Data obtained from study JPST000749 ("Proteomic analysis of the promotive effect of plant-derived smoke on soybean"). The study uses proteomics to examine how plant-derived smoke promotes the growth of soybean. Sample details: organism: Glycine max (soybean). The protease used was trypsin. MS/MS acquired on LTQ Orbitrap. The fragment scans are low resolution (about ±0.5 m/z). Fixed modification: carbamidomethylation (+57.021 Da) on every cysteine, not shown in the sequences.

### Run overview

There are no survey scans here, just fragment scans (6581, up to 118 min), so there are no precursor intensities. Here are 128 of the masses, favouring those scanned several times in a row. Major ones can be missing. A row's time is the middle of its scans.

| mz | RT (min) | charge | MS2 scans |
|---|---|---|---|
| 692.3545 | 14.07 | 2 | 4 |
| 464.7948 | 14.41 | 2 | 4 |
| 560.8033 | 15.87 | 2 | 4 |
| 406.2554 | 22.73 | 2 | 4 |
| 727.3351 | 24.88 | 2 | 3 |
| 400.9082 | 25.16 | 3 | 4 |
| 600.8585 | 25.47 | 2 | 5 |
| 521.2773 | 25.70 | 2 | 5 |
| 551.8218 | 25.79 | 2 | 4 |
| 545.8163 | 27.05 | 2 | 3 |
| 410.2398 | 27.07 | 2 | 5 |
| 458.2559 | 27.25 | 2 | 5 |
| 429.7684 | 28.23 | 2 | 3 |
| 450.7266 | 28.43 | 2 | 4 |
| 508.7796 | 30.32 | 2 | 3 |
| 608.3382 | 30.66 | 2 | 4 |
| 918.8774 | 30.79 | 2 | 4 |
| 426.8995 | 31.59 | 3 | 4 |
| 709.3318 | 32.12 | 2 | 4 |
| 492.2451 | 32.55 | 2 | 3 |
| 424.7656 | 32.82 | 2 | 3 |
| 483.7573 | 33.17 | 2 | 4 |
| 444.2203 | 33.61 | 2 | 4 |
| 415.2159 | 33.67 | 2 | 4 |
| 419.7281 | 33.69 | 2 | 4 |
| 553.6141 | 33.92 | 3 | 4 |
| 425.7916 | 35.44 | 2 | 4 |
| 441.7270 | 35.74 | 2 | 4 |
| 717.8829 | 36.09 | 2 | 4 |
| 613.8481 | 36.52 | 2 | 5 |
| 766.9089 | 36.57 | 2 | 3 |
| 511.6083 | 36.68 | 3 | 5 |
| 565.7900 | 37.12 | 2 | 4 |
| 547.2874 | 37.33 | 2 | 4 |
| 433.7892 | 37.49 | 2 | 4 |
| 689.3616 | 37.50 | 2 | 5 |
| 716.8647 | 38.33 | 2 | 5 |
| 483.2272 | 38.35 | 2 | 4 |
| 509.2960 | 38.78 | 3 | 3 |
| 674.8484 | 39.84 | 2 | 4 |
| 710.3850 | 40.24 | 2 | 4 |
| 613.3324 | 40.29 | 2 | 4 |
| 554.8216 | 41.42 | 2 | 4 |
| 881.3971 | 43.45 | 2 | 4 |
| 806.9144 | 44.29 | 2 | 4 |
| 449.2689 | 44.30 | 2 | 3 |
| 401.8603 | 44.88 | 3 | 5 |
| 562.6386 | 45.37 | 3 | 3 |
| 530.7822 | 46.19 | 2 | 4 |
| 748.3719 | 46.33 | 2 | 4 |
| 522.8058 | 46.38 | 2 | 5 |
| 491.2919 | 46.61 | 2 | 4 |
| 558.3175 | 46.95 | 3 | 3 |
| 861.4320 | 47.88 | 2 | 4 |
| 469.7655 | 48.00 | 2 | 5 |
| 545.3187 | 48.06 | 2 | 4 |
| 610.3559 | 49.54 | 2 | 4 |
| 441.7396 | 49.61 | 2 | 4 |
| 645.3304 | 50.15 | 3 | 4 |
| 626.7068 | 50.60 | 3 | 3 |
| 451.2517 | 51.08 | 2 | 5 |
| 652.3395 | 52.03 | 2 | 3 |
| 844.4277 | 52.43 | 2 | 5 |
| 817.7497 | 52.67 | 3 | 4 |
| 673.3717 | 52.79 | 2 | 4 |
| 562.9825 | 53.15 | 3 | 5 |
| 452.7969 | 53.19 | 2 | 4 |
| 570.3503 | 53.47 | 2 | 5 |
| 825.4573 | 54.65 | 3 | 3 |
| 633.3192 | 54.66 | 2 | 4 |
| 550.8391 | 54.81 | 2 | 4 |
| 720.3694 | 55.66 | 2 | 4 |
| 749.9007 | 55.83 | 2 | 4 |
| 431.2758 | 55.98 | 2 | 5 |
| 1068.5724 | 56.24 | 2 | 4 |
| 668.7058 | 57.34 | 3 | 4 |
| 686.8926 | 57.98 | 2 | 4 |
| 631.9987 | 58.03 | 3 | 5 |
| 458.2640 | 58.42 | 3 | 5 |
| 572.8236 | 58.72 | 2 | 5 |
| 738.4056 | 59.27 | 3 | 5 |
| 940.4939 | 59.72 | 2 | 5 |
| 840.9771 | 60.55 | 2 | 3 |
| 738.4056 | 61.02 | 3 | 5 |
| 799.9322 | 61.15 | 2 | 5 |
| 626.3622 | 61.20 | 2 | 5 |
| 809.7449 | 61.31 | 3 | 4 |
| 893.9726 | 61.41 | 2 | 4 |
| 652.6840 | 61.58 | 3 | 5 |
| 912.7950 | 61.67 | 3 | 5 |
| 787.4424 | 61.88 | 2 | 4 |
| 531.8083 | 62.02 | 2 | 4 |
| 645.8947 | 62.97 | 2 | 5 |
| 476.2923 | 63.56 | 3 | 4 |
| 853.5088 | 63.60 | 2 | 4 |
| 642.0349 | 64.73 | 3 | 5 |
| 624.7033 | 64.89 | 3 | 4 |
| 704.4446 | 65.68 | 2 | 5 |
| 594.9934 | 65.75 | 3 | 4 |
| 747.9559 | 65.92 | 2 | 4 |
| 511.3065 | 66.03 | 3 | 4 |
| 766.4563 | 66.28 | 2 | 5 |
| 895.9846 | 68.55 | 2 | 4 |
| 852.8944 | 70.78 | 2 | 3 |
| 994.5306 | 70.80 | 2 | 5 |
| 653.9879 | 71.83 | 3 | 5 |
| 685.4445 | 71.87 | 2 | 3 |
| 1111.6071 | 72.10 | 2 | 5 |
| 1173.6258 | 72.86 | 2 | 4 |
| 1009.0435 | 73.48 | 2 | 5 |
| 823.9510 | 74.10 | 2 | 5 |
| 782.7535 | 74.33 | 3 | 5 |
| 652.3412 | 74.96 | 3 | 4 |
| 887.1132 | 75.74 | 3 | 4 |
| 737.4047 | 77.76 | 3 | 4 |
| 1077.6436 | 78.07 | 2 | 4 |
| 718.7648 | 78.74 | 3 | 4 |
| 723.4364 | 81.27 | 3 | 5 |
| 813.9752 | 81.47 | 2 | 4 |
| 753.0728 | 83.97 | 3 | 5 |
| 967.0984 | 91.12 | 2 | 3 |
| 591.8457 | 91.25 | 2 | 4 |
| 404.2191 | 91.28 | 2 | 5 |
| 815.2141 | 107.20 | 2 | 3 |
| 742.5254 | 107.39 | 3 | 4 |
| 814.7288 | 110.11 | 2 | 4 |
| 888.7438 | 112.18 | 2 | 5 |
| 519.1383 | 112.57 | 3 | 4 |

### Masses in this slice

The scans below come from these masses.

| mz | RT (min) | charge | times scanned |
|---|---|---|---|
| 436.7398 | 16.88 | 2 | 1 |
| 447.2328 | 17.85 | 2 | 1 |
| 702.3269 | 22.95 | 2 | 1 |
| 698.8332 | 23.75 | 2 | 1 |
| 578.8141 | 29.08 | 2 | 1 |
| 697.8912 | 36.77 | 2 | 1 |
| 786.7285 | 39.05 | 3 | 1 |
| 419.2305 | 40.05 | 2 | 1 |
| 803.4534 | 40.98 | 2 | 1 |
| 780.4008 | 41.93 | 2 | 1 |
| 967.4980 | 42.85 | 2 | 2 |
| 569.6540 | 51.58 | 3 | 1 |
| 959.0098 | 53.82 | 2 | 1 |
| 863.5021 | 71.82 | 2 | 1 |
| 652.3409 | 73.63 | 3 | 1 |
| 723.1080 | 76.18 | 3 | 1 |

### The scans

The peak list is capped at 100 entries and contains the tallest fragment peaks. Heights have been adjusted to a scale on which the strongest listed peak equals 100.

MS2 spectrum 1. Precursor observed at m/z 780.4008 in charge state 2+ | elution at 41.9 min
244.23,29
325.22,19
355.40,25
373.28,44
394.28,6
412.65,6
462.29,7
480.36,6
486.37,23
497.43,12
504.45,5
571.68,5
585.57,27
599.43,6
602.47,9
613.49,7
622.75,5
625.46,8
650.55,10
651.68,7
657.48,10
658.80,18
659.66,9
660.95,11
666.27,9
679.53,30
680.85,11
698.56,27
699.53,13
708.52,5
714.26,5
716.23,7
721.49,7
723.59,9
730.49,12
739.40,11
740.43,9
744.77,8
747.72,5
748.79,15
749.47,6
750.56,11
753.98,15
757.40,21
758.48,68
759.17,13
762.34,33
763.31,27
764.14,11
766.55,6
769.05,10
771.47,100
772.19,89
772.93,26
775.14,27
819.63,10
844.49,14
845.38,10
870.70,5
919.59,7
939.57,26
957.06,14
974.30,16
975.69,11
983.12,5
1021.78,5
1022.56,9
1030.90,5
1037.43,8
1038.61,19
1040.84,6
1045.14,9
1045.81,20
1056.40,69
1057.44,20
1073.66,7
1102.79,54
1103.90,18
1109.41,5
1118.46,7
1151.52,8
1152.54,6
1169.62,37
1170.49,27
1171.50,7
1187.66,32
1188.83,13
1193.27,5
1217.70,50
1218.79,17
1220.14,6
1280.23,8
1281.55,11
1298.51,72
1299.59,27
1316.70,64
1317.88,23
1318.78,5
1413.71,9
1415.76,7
Ion assignments:
m/z 373.28: y3+ +EPK
m/z 486.37: y4+ +L
m/z 585.57: y5+ +V
m/z 698.56: y6+ +L
m/z 1102.79: y10+
m/z 1217.70: y11+ +D
m/z 1187.66: b11+
m/z 1413.71: b13+ +EP
m/z 325.22: b3-H2O+
m/z 757.40: b7-H2O+
m/z 844.49: b8-H2O+
m/z 1169.62: b11-H2O+
m/z 244.23: y2+ or b2+
m/z 1316.70: y12+ or b12+
m/z 771.47: precursor-H2O++
m/z 699.53: y6+ isotope
m/z 1103.90: y10+ isotope
m/z 1170.49: b11-H2O+ isotope
m/z 1188.83: b11+ isotope
m/z 1218.79: y11+ isotope
Assignment: ENVDGPYSLVLEPK [very strong, 99%]

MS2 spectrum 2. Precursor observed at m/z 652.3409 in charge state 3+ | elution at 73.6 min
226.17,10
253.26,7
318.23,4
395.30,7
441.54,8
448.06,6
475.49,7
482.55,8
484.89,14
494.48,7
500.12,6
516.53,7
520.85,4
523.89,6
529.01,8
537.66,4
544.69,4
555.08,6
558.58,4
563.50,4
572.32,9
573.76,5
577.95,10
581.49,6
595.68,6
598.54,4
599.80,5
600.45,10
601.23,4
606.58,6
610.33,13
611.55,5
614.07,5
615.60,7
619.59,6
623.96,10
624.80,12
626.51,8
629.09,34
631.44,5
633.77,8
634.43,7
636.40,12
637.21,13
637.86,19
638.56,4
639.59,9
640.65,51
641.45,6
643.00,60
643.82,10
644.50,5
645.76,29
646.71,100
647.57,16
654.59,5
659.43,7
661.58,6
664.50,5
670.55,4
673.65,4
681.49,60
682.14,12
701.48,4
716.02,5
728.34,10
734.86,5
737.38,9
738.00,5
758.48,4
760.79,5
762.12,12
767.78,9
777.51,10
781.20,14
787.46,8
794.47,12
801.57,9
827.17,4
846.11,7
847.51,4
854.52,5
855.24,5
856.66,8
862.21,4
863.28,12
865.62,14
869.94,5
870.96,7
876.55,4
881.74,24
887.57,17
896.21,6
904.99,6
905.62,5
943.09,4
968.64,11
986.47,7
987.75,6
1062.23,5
Ion assignments:
m/z 395.30: y3+ +FTK
m/z 482.55: y4+ +S
m/z 610.33: y5+ +Q
m/z 681.49: y6+ +A
m/z 794.47: y7+ +L
m/z 881.74: y8+ +S
m/z 968.64: y9+ +S
m/z 484.89: y9++
m/z 577.95: y10++ +W
m/z 865.62: y15++
m/z 226.17: b2+ +PK
m/z 654.59: b6+
m/z 801.57: b7+ +F
m/z 987.75: b8+ +W
m/z 637.86: b11++ +SSL
m/z 737.38: b13++ +AQ
m/z 781.20: b14++ +S
m/z 777.51: y7-NH3+
m/z 856.66: y15-H2O++
m/z 636.40: b6-H2O+
m/z 629.09: b11-H2O++
m/z 646.71: precursor-H2O+++
Assignment: PKPMTVFWSSLAQSFTK [very strong, 99%]

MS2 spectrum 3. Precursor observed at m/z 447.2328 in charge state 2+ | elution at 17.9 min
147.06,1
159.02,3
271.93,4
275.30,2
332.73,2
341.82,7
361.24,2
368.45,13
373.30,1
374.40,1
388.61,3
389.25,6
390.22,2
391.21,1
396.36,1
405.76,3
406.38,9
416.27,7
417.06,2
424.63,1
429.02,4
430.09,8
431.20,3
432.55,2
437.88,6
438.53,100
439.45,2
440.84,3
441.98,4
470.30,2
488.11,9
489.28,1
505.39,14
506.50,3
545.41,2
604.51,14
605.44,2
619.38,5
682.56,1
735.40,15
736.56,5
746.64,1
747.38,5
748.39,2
Ion assignments:
m/z 275.30: y2+ +QK
m/z 406.38: y3+ +M
m/z 505.39: y4+ +V
m/z 604.51: y5+ +V
m/z 735.40: y6+ +M
m/z 368.45: y6++
m/z 159.02: b2+ +GT
m/z 488.11: b5+ +MVV
m/z 619.38: b6+ +M
m/z 747.38: b7+ +Q
m/z 470.30: b5-H2O+
m/z 438.53: precursor-H2O++
m/z 489.28: b5+ isotope
m/z 506.50: y4+ isotope
m/z 605.44: y5+ isotope
m/z 736.56: y6+ isotope
m/z 748.39: b7+ isotope
Assignment: GTMVVMQK [very strong, 99%]

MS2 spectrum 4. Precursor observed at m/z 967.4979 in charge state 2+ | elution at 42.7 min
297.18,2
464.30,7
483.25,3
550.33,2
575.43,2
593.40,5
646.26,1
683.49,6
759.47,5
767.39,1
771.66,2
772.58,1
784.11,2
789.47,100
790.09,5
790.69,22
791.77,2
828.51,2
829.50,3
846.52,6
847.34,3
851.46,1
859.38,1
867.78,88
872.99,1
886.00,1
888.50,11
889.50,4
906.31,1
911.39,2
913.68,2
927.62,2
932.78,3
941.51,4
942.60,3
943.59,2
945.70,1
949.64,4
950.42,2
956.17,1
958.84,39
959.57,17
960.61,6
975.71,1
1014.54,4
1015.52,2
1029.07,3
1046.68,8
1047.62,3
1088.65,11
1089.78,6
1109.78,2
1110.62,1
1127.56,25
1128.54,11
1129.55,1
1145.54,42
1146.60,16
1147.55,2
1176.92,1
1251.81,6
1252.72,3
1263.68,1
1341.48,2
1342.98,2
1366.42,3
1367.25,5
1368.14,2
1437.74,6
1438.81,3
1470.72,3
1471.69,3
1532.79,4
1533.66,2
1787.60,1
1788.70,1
Ion assignments: nothing assigned
Assignment: not identified

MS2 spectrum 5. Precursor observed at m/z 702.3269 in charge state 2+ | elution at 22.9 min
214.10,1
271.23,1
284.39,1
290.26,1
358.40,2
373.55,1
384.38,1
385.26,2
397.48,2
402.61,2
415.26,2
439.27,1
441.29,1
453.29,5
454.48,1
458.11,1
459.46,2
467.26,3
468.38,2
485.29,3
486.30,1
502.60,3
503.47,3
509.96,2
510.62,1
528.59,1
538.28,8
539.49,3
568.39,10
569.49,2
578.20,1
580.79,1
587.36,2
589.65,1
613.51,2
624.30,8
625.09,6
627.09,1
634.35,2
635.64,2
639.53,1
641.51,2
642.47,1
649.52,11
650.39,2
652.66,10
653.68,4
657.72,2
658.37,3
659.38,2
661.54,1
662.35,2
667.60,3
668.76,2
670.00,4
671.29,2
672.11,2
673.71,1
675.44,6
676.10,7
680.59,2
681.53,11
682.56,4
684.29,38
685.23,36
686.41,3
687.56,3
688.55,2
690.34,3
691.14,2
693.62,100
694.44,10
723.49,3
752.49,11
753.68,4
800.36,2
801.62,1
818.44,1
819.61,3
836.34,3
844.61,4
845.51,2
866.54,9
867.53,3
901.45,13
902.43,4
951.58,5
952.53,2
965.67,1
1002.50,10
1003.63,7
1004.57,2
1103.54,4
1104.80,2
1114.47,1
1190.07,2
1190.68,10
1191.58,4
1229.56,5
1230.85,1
Ion assignments:
m/z 453.29: y3+ +YDR
m/z 568.39: y4+ +D
m/z 681.53: y5+ +I
m/z 844.61: y6+ +Y
m/z 901.45: y7+ +G
m/z 1002.50: y8+ +T
m/z 1103.54: y9+ +T
m/z 1190.68: y10+ +S
m/z 503.47: b5+
m/z 723.49: b7+ +GY
m/z 951.58: b9+ +ID
m/z 1229.56: b11+ +YD
m/z 485.29: b5-H2O+
m/z 819.61: b8-NH3+
m/z 693.62: precursor-H2O++
m/z 454.48: y3+ isotope
m/z 569.49: y4+ isotope
m/z 682.56: y5+ isotope
m/z 845.51: y6+ isotope
m/z 902.43: y7+ isotope
m/z 952.53: b9+ isotope
m/z 1003.63: y8+ isotope
m/z 1191.58: y10+ isotope
Assignment: VNSTTGYIDYDR [very strong, 99%]

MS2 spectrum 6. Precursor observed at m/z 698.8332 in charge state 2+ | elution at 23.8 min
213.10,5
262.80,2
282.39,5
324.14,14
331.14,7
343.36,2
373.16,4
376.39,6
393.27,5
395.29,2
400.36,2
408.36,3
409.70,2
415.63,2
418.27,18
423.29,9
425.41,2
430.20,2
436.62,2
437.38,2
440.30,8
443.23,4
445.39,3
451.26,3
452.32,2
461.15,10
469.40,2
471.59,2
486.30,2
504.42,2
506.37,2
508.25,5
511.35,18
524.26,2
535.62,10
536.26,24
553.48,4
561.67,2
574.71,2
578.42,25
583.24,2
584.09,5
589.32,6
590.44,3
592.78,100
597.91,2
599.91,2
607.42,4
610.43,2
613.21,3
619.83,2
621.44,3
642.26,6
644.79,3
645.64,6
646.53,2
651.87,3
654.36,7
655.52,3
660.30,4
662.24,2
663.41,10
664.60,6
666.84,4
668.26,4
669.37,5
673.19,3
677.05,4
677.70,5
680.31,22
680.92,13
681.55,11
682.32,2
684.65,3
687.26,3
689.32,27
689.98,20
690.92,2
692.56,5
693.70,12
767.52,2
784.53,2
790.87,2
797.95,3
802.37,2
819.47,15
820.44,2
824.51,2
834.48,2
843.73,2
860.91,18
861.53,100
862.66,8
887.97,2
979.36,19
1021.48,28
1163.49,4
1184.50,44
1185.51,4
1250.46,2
Ion assignments:
m/z 418.27: y4+
m/z 578.42: y5+ +C
m/z 861.53: y8+ +PSV
m/z 1021.48: y9+ +C
m/z 511.35: y9++
m/z 1184.50: y10+ +Y
m/z 592.78: y10++
m/z 213.10: b2+ +IV
m/z 376.39: b3+ +Y
m/z 536.26: b4+ +C
m/z 819.47: b7+ +PSV
m/z 979.36: b8+ +C
m/z 1163.49: b10+ +PS
m/z 660.30: y6-NH3+
m/z 508.25: a4+
m/z 689.98: precursor-H2O++
m/z 820.44: b7+ isotope
m/z 862.66: y8+ isotope
m/z 1185.51: y10+ isotope
Assignment: IVYCPSVCPSSK [very strong, 99%]

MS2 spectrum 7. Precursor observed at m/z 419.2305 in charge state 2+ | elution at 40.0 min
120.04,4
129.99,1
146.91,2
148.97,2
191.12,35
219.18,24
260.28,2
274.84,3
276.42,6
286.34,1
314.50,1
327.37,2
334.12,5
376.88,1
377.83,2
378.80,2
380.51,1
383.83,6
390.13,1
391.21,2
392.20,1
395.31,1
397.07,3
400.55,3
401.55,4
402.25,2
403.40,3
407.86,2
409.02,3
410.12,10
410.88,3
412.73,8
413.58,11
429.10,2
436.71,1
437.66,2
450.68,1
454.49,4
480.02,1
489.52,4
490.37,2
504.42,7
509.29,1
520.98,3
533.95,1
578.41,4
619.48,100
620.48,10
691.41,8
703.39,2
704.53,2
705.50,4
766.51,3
Ion assignments:
m/z 260.28: y2+ +LK
m/z 504.42: y4+ +LM
m/z 619.48: y5+ +D
m/z 766.51: y6+ +F
m/z 383.83: y6++
m/z 219.18: b2+ +AF
m/z 334.12: b3+ +D
m/z 578.41: b5+ +LM
m/z 691.41: b6+ +L
m/z 191.12: a2+
m/z 410.12: precursor-H2O++
m/z 120.04: immonium F
m/z 620.48: y5+ isotope
Assignment: AFDLMLK [very strong, 99%]

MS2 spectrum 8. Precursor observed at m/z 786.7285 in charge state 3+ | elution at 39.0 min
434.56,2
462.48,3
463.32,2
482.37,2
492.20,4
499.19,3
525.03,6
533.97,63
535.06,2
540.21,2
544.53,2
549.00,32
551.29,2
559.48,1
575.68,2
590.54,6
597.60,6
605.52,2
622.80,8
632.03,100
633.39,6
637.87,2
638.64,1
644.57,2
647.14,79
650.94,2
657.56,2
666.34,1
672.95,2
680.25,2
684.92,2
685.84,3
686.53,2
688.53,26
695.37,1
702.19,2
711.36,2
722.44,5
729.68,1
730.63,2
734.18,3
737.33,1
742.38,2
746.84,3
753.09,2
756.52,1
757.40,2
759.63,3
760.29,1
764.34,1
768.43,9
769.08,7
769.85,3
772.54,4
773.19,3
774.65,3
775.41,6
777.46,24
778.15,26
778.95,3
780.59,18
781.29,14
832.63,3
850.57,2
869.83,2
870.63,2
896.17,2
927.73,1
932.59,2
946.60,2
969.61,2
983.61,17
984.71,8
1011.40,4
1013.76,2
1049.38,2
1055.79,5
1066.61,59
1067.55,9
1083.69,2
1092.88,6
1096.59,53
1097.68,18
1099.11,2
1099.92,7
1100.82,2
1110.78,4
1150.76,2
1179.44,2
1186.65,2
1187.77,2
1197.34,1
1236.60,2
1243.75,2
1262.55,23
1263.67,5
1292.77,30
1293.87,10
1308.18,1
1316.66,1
Ion assignments:
m/z 969.61: y8+
m/z 1066.61: y9+ +P
m/z 533.97: y9++
m/z 1262.55: y11+ +PV
m/z 632.03: y11++
m/z 688.53: y12++ +I
m/z 983.61: b9+
m/z 1096.59: b10+ +I
m/z 549.00: b10++
m/z 597.60: b11++ +P
m/z 1292.77: b12+ +V
m/z 647.14: b12++
m/z 946.60: b18++
m/z 551.29: y4-NH3+
m/z 622.80: y11-H2O++
m/z 984.71: b9+ isotope
m/z 1067.55: y9+ isotope
m/z 1097.68: b10+ isotope
m/z 1263.67: y11+ isotope
m/z 1293.87: b12+ isotope
Assignment: IVQYHDGGIIPVPTADNTEYR [very strong, 99%]

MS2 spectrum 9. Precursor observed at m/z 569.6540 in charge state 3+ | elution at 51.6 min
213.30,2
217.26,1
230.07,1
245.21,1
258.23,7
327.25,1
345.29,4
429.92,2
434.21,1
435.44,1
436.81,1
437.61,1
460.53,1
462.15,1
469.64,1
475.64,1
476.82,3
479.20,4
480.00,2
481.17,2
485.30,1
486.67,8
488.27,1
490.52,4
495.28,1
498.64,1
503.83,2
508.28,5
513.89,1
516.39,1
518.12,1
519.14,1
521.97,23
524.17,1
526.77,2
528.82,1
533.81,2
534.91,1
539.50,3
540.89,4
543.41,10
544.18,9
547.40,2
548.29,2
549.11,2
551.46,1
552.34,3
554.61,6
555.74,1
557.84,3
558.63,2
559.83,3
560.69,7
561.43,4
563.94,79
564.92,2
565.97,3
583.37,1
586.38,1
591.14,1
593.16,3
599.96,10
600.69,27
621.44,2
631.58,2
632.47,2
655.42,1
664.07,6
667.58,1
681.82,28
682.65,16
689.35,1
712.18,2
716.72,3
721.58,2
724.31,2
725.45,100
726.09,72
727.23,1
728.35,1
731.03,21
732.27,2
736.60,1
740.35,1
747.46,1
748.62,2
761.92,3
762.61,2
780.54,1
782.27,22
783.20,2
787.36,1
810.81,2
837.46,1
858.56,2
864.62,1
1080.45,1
Ion assignments:
m/z 486.67: y8++
m/z 600.69: y10++ +ID
m/z 681.82: y11++ +Y
m/z 725.45: y12++ +S
m/z 782.27: y13++ +I
m/z 810.81: y14++ +G
m/z 540.89: y14+++
m/z 258.23: b3+ +SGI
m/z 345.29: b4+ +S
m/z 508.28: b5+ +Y
m/z 621.44: b6+ +I
m/z 563.94: precursor-H2O+++
Assignment: SGISYIDIPITFRPK [very strong, 99%]

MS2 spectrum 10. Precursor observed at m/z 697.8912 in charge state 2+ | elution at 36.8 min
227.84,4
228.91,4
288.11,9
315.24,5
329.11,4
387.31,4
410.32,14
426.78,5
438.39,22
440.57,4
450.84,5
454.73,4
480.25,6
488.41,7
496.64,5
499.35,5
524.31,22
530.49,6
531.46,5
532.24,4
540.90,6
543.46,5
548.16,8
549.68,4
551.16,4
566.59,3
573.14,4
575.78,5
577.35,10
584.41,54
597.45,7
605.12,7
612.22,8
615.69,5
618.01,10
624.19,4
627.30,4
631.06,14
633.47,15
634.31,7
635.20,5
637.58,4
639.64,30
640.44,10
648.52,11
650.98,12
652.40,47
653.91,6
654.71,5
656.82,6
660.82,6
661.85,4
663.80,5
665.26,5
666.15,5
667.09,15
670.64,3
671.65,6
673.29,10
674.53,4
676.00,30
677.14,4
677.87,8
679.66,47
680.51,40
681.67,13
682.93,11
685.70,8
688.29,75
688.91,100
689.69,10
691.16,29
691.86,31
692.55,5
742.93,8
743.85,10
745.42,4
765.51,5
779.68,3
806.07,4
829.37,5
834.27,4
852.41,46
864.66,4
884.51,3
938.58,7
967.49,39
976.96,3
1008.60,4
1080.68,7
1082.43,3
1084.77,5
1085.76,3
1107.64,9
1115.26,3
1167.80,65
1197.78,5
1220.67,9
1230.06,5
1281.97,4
Ion assignments:
m/z 288.11: y2+ +LR
m/z 387.31: y3+ +V
m/z 524.31: y4+ +H
m/z 652.40: y5+ +Q
m/z 765.51: y6+ +L
m/z 852.41: y7+ +S
m/z 426.78: y7++
m/z 967.49: y8+ +D
m/z 1080.68: y9+ +L
m/z 1167.80: y10+ +S
m/z 584.41: y10++
m/z 648.52: y11++ +Q
m/z 315.24: b3+ +VQS
m/z 1008.60: b9+
m/z 1107.64: b10+ +V
m/z 1220.67: b11+ +L
m/z 410.32: b4-H2O+
m/z 612.22: b6-H2O+
m/z 688.91: precursor-H2O++
Assignment: VQSLDSLQHVLR [very strong, 99%]

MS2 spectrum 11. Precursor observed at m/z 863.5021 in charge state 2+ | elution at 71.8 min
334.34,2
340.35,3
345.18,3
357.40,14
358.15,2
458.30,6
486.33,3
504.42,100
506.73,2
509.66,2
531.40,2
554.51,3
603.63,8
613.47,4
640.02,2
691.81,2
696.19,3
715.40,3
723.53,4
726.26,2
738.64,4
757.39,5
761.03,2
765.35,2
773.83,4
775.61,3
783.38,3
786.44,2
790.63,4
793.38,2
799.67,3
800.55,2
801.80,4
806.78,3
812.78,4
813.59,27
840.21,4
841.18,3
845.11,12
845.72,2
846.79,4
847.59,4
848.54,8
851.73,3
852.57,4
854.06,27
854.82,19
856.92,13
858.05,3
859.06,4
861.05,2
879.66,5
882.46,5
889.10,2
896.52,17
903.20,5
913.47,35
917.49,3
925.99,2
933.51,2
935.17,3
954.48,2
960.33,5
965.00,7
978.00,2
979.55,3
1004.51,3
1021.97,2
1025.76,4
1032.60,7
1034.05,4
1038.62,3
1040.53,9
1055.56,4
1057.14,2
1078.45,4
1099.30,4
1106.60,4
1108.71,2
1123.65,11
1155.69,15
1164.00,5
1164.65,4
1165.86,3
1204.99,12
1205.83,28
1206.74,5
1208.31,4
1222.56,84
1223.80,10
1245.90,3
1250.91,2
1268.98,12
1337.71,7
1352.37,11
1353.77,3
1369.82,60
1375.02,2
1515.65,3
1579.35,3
Ion assignments:
m/z 357.40: y3+ +PLK
m/z 504.42: y4+ +F
m/z 603.63: y5+ +V
m/z 813.59: y7+ +PL
m/z 1040.53: y9+ +NL
m/z 1155.69: y10+ +D
m/z 1268.98: y11+ +L
m/z 345.18: b3+ +VNM
m/z 458.30: b4+ +I
m/z 913.47: b8+
m/z 1123.65: b10+ +PL
m/z 1222.56: b11+ +V
m/z 1369.82: b12+ +F
m/z 340.35: y3-NH3+
m/z 486.33: y4-H2O+
m/z 1250.91: y11-H2O+
m/z 554.51: b5-NH3+
m/z 783.38: b7-NH3+
m/z 896.52: b8-NH3+
m/z 1106.60: b10-NH3+
m/z 1205.83: b11-NH3+
m/z 1206.74: b11-NH3+ isotope
Assignment: VNMILDNLPLVFPLK [very strong, 99%]

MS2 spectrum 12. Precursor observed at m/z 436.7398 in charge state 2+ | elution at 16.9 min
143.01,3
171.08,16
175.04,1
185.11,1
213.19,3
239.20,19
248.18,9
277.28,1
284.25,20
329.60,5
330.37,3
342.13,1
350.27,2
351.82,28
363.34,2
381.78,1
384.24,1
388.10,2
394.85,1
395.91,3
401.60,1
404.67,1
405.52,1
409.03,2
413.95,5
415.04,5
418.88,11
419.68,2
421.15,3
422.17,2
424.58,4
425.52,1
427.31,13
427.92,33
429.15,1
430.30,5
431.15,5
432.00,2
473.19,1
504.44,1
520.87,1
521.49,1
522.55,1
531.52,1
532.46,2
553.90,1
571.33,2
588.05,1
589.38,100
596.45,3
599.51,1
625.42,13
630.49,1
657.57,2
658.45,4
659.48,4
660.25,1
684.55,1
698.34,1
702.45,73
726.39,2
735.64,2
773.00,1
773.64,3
Ion assignments:
m/z 248.18: y2+ +TK
m/z 589.38: y5+ +PED
m/z 702.45: y6+ +L
m/z 351.82: y6++
m/z 171.08: b2+ +VA
m/z 284.25: b3+ +L
m/z 625.42: b6+ +PED
m/z 427.92: precursor-H2O++
Assignment: VALPEDTK [very strong, 98%]

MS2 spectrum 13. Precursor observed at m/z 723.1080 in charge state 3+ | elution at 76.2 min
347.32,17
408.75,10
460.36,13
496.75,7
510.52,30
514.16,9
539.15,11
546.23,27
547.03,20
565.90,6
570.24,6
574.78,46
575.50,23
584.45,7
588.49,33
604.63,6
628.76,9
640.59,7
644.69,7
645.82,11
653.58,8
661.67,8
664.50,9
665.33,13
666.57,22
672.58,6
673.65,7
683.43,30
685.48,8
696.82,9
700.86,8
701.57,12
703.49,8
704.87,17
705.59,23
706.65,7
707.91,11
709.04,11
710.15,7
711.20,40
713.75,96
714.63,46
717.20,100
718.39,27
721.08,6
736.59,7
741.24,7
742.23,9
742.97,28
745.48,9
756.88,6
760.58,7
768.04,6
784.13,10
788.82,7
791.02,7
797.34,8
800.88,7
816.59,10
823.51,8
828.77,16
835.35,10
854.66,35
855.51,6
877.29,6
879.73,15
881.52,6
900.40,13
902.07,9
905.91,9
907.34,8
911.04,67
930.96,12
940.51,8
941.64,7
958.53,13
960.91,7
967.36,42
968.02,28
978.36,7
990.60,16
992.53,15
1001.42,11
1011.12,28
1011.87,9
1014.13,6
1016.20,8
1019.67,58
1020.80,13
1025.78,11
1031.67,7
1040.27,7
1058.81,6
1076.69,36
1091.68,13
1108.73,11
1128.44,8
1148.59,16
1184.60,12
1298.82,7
Ion assignments:
m/z 347.32: y3+ +LSK
m/z 460.36: y4+ +L
m/z 736.59: y6+ +YL
m/z 823.51: y7+ +S
m/z 1019.67: y9+ +PV
m/z 510.52: y9++
m/z 1076.69: y10+ +G
m/z 539.15: y10++
m/z 588.49: y11++ +V
m/z 742.97: y14++ +PVL
m/z 900.40: y17++ +NTV
m/z 978.36: y19++ +GV
m/z 584.45: b6+
m/z 683.43: b7+ +V
m/z 1091.68: b11+
m/z 574.78: b12++ +G
m/z 854.66: b17++
m/z 911.04: b18++ +L
m/z 967.36: b19++ +L
m/z 1011.12: b20++ +S
m/z 685.48: y13-H2O++
m/z 565.90: b12-H2O++
m/z 902.07: b18-H2O++
m/z 717.20: precursor-H2O+++
m/z 1020.80: y9+ isotope
Assignment: VLGVNTVPVLVGPVSYLLLSK [very strong, 99%]

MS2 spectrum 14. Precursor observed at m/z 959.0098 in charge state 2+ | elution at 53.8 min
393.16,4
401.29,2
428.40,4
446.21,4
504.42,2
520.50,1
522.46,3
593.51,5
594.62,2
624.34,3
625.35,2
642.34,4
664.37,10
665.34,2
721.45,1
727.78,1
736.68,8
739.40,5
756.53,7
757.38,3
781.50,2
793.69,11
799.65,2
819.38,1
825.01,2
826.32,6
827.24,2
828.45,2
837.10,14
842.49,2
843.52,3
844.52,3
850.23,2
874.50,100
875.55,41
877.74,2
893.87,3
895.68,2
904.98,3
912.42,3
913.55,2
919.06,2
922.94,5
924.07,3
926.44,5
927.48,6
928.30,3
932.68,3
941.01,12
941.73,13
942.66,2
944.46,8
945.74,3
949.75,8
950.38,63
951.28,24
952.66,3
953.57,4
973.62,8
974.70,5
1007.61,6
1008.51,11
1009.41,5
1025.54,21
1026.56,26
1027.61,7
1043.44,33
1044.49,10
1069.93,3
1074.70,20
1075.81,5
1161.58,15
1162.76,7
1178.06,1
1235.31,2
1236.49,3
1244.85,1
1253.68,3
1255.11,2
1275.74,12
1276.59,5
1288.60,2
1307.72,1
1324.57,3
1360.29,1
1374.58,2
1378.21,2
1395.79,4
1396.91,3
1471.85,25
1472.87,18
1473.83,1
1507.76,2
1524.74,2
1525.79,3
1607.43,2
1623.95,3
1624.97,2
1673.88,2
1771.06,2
Ion assignments:
m/z 393.16: y3+ +VFK
m/z 664.37: y6+ +AAE
m/z 874.50: y8+ +PI
m/z 973.62: y9+ +V
m/z 1074.70: y10+ +T
m/z 1161.58: y11+ +S
m/z 1275.74: y12+ +N
m/z 1471.85: y14+ +PV
m/z 793.69: y15++ +N
m/z 837.10: y16++ +S
m/z 446.21: b4+
m/z 642.34: b6+ +PV
m/z 756.53: b7+ +N
m/z 843.52: b8+ +S
m/z 944.46: b9+ +T
m/z 1043.44: b10+ +V
m/z 1253.68: b12+ +PI
m/z 1324.57: b13+ +A
m/z 1395.79: b14+ +A
m/z 1524.74: b15+ +E
m/z 1623.95: b16+ +V
m/z 624.34: b6-H2O+
m/z 739.40: b7-NH3+
m/z 826.32: b8-NH3+
m/z 926.44: b9-H2O+
m/z 927.48: b9-NH3+
m/z 1025.54: b10-H2O+
m/z 1026.56: b10-NH3+
m/z 950.38: precursor-H2O++
m/z 665.34: y6+ isotope
m/z 757.38: b7+ isotope
m/z 827.24: b8-NH3+ isotope
m/z 875.55: y8+ isotope
m/z 928.30: b9-NH3+ isotope
m/z 974.70: y9+ isotope
m/z 1027.61: b10-NH3+ isotope
m/z 1044.49: b10+ isotope
m/z 1075.81: y10+ isotope
m/z 1162.76: y11+ isotope
m/z 1276.59: y12+ isotope
m/z 1396.91: b14+ isotope
m/z 1472.87: y14+ isotope
m/z 1525.79: b15+ isotope
m/z 1624.97: b16+ isotope
Assignment: MISNPVNSTVPIAAEVFK [very strong, 99%]

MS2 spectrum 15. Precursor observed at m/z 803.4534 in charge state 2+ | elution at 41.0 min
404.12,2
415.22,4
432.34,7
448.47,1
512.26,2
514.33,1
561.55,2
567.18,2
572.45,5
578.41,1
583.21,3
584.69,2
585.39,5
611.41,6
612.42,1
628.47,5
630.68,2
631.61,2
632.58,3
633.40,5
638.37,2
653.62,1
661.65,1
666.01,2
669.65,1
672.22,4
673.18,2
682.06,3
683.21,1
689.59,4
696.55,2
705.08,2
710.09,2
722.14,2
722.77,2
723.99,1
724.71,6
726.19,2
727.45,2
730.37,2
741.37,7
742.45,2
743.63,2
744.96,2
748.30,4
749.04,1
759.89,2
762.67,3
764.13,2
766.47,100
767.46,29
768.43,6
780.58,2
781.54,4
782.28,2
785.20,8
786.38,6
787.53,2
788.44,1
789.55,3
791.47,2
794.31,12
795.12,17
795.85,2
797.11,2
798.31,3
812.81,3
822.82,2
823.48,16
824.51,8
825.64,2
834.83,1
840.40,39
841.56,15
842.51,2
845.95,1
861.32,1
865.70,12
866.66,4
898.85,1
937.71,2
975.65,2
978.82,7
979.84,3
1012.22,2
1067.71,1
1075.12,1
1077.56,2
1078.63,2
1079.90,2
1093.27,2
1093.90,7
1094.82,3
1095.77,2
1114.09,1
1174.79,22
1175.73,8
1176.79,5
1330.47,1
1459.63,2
Ion assignments:
m/z 572.45: y6+
m/z 766.47: y8+ +PP
m/z 865.70: y9+ +V
m/z 978.82: y10+ +L
m/z 1174.79: y12+ +PV
m/z 722.14: y15++ +PGN
m/z 432.34: b4+
m/z 628.47: b6+ +PV
m/z 741.37: b7+ +L
m/z 840.40: b8+ +V
m/z 415.22: b4-NH3+
m/z 611.41: b6-NH3+
m/z 823.48: b8-NH3+
m/z 794.31: precursor-H2O++
m/z 612.42: b6-NH3+ isotope
m/z 742.45: b7+ isotope
m/z 767.46: y8+ isotope
m/z 824.51: b8-NH3+ isotope
m/z 841.56: b8+ isotope
m/z 866.66: y9+ isotope
m/z 979.84: y10+ isotope
m/z 1175.73: y12+ isotope
Assignment: YPGNPVLVPPPGIGTK [very strong, 99%]

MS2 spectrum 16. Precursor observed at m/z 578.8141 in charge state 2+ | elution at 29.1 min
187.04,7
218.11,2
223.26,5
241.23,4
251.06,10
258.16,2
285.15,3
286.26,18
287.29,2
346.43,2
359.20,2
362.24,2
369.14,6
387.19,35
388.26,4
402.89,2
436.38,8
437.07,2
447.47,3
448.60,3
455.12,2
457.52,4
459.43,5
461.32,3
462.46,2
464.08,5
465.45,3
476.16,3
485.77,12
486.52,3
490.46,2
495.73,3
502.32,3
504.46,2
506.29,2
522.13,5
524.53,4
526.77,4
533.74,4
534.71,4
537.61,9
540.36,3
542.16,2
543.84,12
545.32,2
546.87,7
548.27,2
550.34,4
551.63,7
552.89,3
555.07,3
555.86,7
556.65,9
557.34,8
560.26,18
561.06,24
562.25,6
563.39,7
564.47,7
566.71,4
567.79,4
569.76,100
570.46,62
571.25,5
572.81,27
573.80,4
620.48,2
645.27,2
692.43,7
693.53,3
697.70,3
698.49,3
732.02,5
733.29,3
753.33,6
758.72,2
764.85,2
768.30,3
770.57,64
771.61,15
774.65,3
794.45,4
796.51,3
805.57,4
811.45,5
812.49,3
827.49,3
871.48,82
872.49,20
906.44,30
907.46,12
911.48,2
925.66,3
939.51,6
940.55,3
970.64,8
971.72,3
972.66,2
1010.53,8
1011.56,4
Ion assignments:
m/z 218.11: y2+ +AK
m/z 459.43: y4+ +LQ
m/z 770.57: y7+ +PDV
m/z 871.48: y8+ +T
m/z 970.64: y9+ +V
m/z 485.77: y9++
m/z 187.04: b2+ +DA
m/z 286.26: b3+ +V
m/z 387.19: b4+ +T
m/z 811.45: b8+
m/z 939.51: b9+ +Q
m/z 1010.53: b10+ +A
m/z 369.14: b4-H2O+
m/z 258.16: a3+
m/z 359.20: a4+
m/z 569.76: precursor-H2O++
m/z 388.26: b4+ isotope
m/z 771.61: y7+ isotope
m/z 812.49: b8+ isotope
m/z 872.49: y8+ isotope
m/z 940.55: b9+ isotope
m/z 971.72: y9+ isotope
m/z 1011.56: b10+ isotope
Assignment: DAVTPDVLQAK [very strong, 99%]

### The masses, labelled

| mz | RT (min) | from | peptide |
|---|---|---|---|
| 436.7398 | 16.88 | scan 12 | VALPEDTK |
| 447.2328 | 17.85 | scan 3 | GTMVVMQK |
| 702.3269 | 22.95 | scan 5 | VNSTTGYIDYDR |
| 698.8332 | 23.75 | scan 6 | IVYCPSVCPSSK |
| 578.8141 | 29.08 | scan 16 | DAVTPDVLQAK |
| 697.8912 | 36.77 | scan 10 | VQSLDSLQHVLR |
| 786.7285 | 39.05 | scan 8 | IVQYHDGGIIPVPTADNTEYR |
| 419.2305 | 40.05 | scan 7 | AFDLMLK |
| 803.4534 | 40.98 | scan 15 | YPGNPVLVPPPGIGTK |
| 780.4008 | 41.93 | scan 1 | ENVDGPYSLVLEPK |
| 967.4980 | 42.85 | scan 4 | unassigned |
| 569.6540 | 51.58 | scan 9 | SGISYIDIPITFRPK |
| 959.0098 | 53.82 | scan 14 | MISNPVNSTVPIAAEVFK |
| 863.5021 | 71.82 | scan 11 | VNMILDNLPLVFPLK |
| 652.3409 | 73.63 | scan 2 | PKPMTVFWSSLAQSFTK |
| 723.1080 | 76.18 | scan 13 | VLGVNTVPVLVGPVSYLLLSK |